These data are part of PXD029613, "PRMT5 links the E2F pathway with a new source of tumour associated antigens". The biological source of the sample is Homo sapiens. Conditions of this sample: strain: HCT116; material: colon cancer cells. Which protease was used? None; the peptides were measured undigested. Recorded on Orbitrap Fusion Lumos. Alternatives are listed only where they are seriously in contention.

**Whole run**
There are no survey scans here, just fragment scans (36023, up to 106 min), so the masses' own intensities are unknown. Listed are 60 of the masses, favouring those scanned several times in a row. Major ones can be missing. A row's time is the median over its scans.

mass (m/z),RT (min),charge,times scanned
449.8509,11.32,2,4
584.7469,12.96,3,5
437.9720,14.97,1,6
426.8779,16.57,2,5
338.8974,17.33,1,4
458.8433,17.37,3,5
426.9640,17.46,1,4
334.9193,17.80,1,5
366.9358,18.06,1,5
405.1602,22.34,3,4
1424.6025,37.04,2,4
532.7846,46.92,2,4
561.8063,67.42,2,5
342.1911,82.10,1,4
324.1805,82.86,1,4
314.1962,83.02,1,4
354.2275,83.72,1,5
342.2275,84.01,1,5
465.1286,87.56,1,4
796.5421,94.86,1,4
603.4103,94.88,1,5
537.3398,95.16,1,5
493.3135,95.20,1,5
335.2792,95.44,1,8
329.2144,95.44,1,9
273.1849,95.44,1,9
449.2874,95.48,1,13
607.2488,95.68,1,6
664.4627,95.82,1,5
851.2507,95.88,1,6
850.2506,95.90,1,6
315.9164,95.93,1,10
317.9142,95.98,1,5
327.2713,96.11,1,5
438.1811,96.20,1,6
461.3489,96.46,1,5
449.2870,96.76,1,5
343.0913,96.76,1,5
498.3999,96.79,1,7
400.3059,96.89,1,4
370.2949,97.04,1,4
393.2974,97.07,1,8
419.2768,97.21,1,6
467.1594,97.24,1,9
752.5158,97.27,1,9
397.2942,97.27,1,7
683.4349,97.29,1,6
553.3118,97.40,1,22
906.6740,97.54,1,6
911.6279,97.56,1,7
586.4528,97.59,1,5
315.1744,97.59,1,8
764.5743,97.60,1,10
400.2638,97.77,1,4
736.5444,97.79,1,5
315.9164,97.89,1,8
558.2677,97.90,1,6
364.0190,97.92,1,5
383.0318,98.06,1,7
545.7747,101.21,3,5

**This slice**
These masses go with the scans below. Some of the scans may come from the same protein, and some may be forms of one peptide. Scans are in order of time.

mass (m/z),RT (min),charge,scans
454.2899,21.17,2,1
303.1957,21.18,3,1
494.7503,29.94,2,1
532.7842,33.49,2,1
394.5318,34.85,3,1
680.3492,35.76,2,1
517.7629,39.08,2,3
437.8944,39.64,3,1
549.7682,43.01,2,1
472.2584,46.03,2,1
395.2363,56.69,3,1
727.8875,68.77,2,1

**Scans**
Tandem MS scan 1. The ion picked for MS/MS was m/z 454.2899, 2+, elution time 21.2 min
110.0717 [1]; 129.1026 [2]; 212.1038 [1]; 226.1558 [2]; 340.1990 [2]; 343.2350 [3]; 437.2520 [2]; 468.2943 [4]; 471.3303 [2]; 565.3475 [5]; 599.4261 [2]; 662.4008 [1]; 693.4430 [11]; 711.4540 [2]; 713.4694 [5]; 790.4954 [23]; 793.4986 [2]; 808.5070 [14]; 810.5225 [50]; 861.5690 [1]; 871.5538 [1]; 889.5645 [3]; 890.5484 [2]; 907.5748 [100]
Top hit: PPNKKPKV
Certainty: 99%
From: UDP-glucose 6-dehydrogenase (UGDH, O60701)
Labelled peaks:
340.1990: internal-PNK
343.2350: y3
437.2520: b4
468.2943: internal-PNKK
471.3303: y4
565.3475: b5
599.4261: y5
662.4008: b6
693.4430: internal-PNKKPK
713.4694: y6
790.4954: b7
793.4986: y7-NH3
810.5225: y7
907.5748: precursor

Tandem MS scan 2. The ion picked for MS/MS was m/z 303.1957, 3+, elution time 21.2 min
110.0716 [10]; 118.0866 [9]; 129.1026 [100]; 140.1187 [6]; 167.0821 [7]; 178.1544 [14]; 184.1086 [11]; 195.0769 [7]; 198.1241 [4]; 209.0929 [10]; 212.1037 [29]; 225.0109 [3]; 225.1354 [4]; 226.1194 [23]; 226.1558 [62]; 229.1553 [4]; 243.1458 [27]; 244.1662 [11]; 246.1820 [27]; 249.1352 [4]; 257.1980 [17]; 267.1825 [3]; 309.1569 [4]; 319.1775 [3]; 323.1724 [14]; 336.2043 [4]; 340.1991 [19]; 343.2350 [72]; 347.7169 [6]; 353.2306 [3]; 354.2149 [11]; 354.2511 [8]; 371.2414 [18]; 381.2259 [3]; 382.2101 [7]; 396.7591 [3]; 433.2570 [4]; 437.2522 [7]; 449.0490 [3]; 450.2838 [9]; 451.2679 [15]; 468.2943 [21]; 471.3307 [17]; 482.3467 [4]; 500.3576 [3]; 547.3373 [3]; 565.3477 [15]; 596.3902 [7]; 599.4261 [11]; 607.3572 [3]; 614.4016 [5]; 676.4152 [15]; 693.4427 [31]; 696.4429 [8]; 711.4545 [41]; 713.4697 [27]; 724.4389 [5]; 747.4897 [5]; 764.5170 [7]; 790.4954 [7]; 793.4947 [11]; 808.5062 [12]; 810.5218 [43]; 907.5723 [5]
Same neutral mass as scan 1, at another charge and at about the same time. Shared peaks include that scan's b4, b5, b7, y3, y4, y5, y6 and y7.
Top hit: PPNKKPKV
Certainty: 99%
From: UDP-glucose 6-dehydrogenase (UGDH, O60701)
Labelled peaks:
118.0866: y1
229.1553: y2-NH3
246.1820: y2
309.1569: b3
340.1991: internal-PNK
343.2350: y3
354.2511: internal-KKP
371.2414: internal-NKK
437.2522: b4
468.2943: internal-PNKK
471.3307: y4
482.3467: internal-KKPK
547.3373: b5-H2O
565.3477: b5
599.4261: y5
693.4427: internal-PNKKPK
696.4429: y6-NH3
713.4697: y6
790.4954: b7
793.4947: y7-NH3
810.5218: y7
907.5723: precursor

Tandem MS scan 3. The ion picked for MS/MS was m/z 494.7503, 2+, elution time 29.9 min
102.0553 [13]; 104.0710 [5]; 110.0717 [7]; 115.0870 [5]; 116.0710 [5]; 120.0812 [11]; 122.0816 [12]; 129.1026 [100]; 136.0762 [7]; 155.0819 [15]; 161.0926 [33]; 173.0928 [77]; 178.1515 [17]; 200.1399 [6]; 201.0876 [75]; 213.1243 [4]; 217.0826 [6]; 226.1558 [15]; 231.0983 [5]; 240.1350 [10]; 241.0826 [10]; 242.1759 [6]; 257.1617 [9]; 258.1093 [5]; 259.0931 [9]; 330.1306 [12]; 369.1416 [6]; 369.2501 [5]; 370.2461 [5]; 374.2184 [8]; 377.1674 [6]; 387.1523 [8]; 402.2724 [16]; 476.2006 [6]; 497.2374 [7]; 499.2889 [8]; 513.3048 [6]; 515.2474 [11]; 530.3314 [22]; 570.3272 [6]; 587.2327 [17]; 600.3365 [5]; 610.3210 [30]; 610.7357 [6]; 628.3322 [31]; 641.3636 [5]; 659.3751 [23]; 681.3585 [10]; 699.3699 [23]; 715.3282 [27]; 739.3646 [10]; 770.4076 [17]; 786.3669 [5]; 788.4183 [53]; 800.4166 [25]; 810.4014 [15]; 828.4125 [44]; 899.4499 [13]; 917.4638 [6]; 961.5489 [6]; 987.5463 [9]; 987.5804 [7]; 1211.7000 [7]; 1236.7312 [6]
Top hit: AEEEQKIAA
Certainty: 99%
From: Uncharacterized protein C1orf21 (C1orf21, Q9H246)
Labelled peaks:
102.0553: immonium E
161.0926: y2
173.0928: a2
201.0876: b2
231.0983: internal-EE-CO
241.0826: internal-EE-H2O
257.1617: internal-QK
258.1093: internal-EQ
259.0931: internal-EE
330.1306: b3
369.1416: internal-EEQ-H2O
370.2461: internal-QKI
387.1523: internal-EEQ
402.2724: y4
499.2889: internal-EQKI
513.3048: y5-NH3
515.2474: internal-EEQK
530.3314: y5
587.2327: b5
641.3636: y6-H2O
659.3751: y6
715.3282: b6
770.4076: y7-H2O
788.4183: y7
800.4166: a7
810.4014: b7-H2O
828.4125: b7
899.4499: b8
917.4638: y8

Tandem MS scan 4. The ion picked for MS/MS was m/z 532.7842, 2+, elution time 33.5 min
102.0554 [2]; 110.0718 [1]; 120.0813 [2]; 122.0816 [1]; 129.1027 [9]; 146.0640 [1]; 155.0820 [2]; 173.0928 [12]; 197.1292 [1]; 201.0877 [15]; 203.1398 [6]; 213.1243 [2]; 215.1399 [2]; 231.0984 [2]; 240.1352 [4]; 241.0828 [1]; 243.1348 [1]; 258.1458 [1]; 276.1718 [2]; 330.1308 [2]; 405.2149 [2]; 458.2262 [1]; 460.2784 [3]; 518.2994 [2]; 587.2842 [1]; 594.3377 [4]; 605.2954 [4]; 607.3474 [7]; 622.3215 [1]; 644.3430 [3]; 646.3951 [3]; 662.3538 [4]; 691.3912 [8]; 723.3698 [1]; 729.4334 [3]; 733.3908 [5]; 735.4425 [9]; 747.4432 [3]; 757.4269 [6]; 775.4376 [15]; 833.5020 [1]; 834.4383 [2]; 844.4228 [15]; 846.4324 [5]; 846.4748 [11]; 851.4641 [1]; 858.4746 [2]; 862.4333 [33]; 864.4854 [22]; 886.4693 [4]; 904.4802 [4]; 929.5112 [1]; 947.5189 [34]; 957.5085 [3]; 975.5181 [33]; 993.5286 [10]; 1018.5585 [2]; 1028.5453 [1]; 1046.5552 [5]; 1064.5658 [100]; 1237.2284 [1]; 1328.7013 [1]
Top hit: AEEKFKEIA
Certainty: 99%
From: DnaJ homolog subfamily B member 1 (DNAJB1, P25685) (or a close relative)
Labelled peaks:
102.0554: immonium E
120.0813: immonium F
173.0928: a2
201.0877: b2
203.1398: y2
215.1399: internal-EI-CO
240.1352: internal-EK-H2O
243.1348: internal-EI
258.1458: internal-EK
276.1718: internal-KF
330.1308: b3
405.2149: internal-EKF
458.2262: b4
460.2784: y4
518.2994: internal-FKEI
587.2842: b5-H2O
605.2954: b5
607.3474: y5
733.3908: b6
735.4425: y6
834.4383: a7
844.4228: b7-H2O
846.4748: y7-H2O
862.4333: b7
864.4854: y7
947.5189: a8
957.5085: b8-H2O
975.5181: b8
993.5286: y8
1064.5658: precursor

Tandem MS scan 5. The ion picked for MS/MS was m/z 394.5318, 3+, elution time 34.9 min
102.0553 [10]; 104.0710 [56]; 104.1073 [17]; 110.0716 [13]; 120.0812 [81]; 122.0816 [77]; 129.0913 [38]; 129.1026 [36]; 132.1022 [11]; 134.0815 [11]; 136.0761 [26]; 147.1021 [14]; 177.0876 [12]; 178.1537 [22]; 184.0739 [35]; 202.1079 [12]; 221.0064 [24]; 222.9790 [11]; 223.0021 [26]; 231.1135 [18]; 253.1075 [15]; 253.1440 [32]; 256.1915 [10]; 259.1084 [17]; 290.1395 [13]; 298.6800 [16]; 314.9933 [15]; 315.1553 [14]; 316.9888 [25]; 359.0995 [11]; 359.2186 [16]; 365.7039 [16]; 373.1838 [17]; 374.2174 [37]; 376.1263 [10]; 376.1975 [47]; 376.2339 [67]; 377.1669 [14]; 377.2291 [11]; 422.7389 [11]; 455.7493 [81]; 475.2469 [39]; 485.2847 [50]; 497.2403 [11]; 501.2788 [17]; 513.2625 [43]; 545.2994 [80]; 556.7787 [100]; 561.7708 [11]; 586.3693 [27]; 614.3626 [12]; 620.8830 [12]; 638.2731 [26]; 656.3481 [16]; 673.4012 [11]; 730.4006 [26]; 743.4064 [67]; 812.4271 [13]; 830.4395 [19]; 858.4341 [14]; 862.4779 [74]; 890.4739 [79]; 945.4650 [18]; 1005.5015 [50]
Top hit: SERKIEFDSA
Certainty: 95%
From: Dolichyl-diphosphooligosaccharide--protein glycosyltransferase subunit 2 (RPN2, P04844)
Labelled peaks:
102.0553: immonium E
120.0812: immonium F
177.0876: y2
298.6800: b5-H2O++
373.1838: b3
501.2788: b4
586.3693: a5
614.3626: b5
743.4064: b6
862.4779: a7
890.4739: b7
1005.5015: b8

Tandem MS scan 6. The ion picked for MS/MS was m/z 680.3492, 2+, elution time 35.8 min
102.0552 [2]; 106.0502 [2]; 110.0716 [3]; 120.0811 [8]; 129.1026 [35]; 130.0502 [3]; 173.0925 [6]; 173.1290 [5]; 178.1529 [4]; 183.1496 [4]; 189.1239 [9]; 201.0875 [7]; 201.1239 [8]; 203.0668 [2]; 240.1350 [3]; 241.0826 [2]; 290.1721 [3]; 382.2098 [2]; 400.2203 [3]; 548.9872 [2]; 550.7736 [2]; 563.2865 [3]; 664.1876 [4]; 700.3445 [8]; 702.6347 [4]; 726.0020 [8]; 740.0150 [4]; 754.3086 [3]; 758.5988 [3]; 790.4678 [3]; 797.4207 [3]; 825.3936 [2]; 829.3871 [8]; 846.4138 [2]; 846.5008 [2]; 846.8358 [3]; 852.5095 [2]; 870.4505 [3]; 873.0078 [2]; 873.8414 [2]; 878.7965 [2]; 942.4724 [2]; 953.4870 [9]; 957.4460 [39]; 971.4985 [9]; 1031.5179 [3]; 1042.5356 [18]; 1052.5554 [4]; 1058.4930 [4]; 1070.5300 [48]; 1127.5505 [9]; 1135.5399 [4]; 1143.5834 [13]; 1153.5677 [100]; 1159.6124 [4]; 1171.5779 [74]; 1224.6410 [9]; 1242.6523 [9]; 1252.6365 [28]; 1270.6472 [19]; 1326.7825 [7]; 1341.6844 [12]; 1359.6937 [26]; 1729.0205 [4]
Top hit: AEKAYHEQLTVA
Certainty: 99%
From: Tubulin alpha-1C chain (TUBA1C, Q9BQE3)
Labelled peaks:
102.0552: immonium E
110.0716: immonium H
173.0925: a2
173.1290: internal-TV-CO
189.1239: y2
201.0875: b2
201.1239: internal-TV
290.1721: y3
382.2098: b4-H2O
400.2203: b4
563.2865: b5
700.3445: b6
797.4207: y7
829.3871: b7
942.4724: y8-H2O
957.4460: b8
1031.5179: y9
1042.5356: a9
1070.5300: b9
1143.5834: a10
1153.5677: b10-H2O
1159.6124: y10
1171.5779: b10
1242.6523: a11
1252.6365: b11-H2O
1270.6472: b11
1359.6937: precursor

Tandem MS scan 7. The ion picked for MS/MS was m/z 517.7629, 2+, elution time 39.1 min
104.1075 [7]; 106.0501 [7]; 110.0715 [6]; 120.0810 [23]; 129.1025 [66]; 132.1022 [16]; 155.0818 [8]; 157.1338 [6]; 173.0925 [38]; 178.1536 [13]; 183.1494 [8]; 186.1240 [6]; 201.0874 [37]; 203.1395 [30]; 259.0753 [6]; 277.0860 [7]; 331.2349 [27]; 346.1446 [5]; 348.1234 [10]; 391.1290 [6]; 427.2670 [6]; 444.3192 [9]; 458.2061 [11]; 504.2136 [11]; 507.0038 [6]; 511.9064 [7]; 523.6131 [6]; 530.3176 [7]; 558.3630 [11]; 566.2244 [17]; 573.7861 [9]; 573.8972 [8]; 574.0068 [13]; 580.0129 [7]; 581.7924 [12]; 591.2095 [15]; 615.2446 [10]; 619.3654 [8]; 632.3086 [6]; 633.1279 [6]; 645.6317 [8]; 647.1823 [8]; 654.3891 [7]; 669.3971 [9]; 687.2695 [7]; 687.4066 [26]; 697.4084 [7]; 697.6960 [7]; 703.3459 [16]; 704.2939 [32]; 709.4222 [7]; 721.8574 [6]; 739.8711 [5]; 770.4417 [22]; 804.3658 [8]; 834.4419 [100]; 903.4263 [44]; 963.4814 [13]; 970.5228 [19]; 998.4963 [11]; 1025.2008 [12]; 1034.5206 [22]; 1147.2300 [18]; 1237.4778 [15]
Top hit: AEM(ox)ENIKAI
Certainty: 99%
From: Rab GTPase-binding effector protein 1 (RABEP1, Q15276)
Labelled peaks:
132.1022: y1
173.0925: a2
201.0874: b2
203.1395: y2
259.0753: internal-EM(ox)-H2O
277.0860: internal-EM(ox)
331.2349: y3
348.1234: b3
391.1290: internal-M(ox)EN
427.2670: internal-NIKA
444.3192: y4
504.2136: internal-M(ox)ENI
558.3630: y5
591.2095: b5
669.3971: y6-H2O
687.2695: b6-NH3
687.4066: y6
704.2939: b6
770.4417: y7-CH4SO
834.4419: y7
903.4263: b8
963.4814: y8
1034.5206: precursor

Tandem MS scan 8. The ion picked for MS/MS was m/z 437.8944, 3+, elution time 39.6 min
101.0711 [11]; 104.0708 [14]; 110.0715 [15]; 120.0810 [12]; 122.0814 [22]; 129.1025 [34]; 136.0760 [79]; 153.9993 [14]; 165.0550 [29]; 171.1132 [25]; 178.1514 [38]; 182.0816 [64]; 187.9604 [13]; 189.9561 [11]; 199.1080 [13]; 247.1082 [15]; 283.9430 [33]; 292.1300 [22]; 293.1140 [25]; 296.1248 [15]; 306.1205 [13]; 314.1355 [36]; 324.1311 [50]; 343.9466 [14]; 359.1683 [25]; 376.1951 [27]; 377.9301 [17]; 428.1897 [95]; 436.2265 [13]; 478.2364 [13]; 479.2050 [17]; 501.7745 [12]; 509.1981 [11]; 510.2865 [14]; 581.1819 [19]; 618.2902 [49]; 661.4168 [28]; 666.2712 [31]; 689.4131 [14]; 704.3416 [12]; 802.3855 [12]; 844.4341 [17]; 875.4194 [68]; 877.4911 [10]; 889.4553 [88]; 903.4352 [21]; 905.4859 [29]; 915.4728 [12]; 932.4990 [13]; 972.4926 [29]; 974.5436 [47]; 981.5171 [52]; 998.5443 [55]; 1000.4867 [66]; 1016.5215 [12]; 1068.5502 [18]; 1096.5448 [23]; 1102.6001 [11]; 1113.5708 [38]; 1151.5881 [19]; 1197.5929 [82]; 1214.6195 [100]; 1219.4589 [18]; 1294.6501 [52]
Top hit: PTDYRKQLQY
Certainty: 99%
From: Vam6/Vps39-like protein (VPS39, Q96JC1)
Labelled peaks:
101.0711: immonium Q
136.0760: immonium Y
171.1132: a2
182.0816: y1
199.1080: b2
292.1300: y2-H2O
293.1140: y2-NH3
296.1248: b3-H2O
314.1355: b3
436.2265: b7-H2O++
501.7745: b8++
889.4553: b7
981.5171: y7-NH3
998.5443: y7
1096.5448: y8-NH3
1113.5708: y8
1197.5929: y9-NH3
1214.6195: y9

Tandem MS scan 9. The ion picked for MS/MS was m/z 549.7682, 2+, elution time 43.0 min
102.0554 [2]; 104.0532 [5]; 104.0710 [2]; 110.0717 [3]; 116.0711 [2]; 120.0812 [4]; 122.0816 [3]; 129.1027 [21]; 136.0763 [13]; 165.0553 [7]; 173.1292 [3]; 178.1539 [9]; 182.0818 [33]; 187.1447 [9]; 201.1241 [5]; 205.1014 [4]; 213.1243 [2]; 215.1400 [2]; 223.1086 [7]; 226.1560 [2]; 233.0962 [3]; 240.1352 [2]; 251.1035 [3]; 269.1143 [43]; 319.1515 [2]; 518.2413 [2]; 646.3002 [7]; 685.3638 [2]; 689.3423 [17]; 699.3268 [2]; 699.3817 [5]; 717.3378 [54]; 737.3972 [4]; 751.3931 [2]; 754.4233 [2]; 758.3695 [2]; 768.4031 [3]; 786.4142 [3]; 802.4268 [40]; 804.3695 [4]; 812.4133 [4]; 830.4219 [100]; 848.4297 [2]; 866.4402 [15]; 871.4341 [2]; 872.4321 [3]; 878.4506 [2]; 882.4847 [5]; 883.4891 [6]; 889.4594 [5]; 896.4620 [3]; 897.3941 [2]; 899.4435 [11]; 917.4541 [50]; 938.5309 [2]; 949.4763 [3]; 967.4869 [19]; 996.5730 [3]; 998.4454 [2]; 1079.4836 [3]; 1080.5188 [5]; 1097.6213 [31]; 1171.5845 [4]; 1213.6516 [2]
Top hit: MTERQALSY
Certainty: 99%
From: Serine/threonine-protein kinase SIK3 (SIK3, Q9Y2K2)
Labelled peaks:
102.0554: immonium E
104.0532: immonium M
136.0763: immonium Y
173.1292: internal-LS-CO
182.0818: y1
201.1241: internal-LS
205.1014: a2
233.0962: b2
251.1035: y2-H2O
269.1143: y2
518.2413: b4
646.3002: b5
689.3423: a6
699.3268: b6-H2O
717.3378: b6
737.3972: y6
802.4268: a7
812.4133: b7-H2O
830.4219: b7
848.4297: y7-H2O
866.4402: y7
889.4594: a8
899.4435: b8-H2O
917.4541: b8
949.4763: y8-H2O
967.4869: y8

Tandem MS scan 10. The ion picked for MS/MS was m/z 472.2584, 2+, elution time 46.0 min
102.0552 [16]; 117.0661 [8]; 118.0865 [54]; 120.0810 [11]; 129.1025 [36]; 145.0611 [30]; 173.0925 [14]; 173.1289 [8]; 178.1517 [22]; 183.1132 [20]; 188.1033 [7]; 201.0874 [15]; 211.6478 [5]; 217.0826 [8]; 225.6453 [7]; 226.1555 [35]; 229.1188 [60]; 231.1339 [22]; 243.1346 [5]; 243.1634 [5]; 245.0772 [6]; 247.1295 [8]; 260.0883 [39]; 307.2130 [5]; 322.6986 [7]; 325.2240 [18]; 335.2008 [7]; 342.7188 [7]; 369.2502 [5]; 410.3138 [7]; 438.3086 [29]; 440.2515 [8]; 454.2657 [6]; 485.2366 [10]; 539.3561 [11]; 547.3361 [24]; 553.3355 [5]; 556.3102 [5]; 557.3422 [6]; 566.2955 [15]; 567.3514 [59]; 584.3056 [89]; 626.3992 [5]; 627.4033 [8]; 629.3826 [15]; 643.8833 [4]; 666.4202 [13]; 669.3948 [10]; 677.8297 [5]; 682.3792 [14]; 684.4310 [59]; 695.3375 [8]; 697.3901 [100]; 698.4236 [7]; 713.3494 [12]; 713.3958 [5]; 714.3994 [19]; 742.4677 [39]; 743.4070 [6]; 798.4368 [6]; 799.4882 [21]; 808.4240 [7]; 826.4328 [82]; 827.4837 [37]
Top hit: SGDPKVIEV
Certainty: 99%
From: Microtubule-actin cross-linking factor 1, isoforms 1/2/3/4/5 (MACF1, Q9UPN3)
Labelled peaks:
102.0552: immonium E
117.0661: a2
118.0865: y1
145.0611: b2
226.1555: internal-PK
229.1188: y2-H2O
243.1346: internal-IE
247.1295: y2
260.0883: b3
325.2240: internal-PKV
342.7188: y6++
438.3086: internal-PKVI
440.2515: internal-DPKV
485.2366: b5
556.3102: a6
566.2955: b6-H2O
567.3514: internal-PKVIE
584.3056: b6
666.4202: y6-H2O
669.3948: a7
684.4310: y6
697.3901: b7
798.4368: a8
808.4240: b8-H2O
826.4328: b8

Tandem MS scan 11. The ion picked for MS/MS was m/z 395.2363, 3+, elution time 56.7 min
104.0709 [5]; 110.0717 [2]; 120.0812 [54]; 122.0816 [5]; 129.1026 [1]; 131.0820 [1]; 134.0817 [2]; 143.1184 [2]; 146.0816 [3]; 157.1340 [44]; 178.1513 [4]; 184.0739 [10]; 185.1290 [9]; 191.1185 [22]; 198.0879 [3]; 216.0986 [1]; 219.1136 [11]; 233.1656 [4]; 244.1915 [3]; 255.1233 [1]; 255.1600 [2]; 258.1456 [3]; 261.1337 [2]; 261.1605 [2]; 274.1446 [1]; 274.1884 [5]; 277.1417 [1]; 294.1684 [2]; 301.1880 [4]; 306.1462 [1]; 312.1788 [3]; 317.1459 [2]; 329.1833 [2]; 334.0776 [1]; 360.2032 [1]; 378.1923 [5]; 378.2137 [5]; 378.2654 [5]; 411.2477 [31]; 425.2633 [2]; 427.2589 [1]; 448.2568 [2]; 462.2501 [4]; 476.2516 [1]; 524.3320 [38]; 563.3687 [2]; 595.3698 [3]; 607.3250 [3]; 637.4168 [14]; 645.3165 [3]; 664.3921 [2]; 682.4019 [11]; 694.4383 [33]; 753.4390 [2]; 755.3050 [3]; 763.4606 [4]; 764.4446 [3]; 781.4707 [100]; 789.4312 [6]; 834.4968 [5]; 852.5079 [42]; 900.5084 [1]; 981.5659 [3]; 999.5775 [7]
Top hit: ALFASGLIHRV
Certainty: 99%
From: Dolichyl-diphosphooligosaccharide--protein glycosyltransferase subunit KCP2 (KRTCAP2, Q8N6L1)
Labelled peaks:
110.0717: immonium H
120.0812: immonium F
157.1340: a2
185.1290: b2
191.1185: internal-FA-CO
198.0879: internal-ASG-H2O
216.0986: internal-ASG
219.1136: internal-FA
233.1656: internal-LF-CO
258.1456: internal-SGL
261.1605: internal-LF
274.1884: y2
294.1684: internal-HR
306.1462: internal-FAS
329.1833: internal-ASGL
411.2477: y3
524.3320: y4
637.4168: y5
694.4383: y6
763.4606: y7-H2O
764.4446: y7-NH3
781.4707: y7
834.4968: y8-H2O
852.5079: y8
981.5659: y9-H2O
999.5775: y9

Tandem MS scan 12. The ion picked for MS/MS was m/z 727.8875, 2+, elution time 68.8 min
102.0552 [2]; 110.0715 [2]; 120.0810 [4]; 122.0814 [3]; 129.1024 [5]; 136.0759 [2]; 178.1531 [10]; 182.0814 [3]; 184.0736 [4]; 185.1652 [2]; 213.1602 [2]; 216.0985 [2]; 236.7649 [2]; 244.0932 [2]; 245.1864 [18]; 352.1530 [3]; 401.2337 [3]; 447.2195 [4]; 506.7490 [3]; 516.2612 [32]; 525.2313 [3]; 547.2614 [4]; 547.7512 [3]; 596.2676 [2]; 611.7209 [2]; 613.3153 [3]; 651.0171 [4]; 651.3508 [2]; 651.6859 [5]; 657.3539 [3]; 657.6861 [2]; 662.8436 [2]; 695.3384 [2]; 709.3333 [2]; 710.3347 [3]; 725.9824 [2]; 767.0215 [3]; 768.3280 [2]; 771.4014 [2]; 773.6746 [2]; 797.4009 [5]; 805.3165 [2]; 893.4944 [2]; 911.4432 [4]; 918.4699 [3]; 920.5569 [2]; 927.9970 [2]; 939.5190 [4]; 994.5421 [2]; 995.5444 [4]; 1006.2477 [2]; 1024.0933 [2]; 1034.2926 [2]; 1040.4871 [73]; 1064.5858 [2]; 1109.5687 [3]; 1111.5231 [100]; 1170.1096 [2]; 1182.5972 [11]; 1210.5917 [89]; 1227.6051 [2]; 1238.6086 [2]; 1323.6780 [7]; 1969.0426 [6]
Top hit: RLMDPPSNEAVLL
Certainty: 98%
From: ATP-dependent DNA/RNA helicase DHX36 (DHX36, Q9H2U1)
Labelled peaks:
102.0552: immonium E
185.1652: internal-VL-CO
213.1602: internal-VL
216.0985: internal-NE-CO
244.0932: internal-NE
245.1864: y2
401.2337: b3
447.2195: b8-H2O++
516.2612: b4
525.2313: internal-PPSNE
547.2614: b10-H2O++
547.7512: b10-NH3++
596.2676: internal-PPSNEA
613.3153: b5
797.4009: b7
911.4432: b8
939.5190: y9
1040.4871: b9
1111.5231: b10
1182.5972: a11
1210.5917: b11
1323.6780: b12

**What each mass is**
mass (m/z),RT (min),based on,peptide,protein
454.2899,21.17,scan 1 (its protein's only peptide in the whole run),PPNKKPKV,UGDH (rests on one peptide)
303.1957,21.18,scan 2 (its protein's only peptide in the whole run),PPNKKPKV,UGDH (rests on one peptide)
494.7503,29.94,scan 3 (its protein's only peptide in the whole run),AEEEQKIAA,C1orf21 (rests on one peptide)
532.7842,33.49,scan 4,AEEKFKEIA,DNAJB1 (or a close relative)
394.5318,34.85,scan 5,SERKIEFDSA,RPN2
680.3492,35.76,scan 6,AEKAYHEQLTVA,TUBA1C
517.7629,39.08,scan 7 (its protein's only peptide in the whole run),AEM(ox)ENIKAI,RABEP1 (rests on one peptide)
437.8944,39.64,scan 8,PTDYRKQLQY,VPS39
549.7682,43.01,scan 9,MTERQALSY,SIK3
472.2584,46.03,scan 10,SGDPKVIEV,MACF1
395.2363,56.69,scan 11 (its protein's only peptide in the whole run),ALFASGLIHRV,KRTCAP2 (rests on one peptide)
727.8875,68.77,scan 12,RLMDPPSNEAVLL,DHX36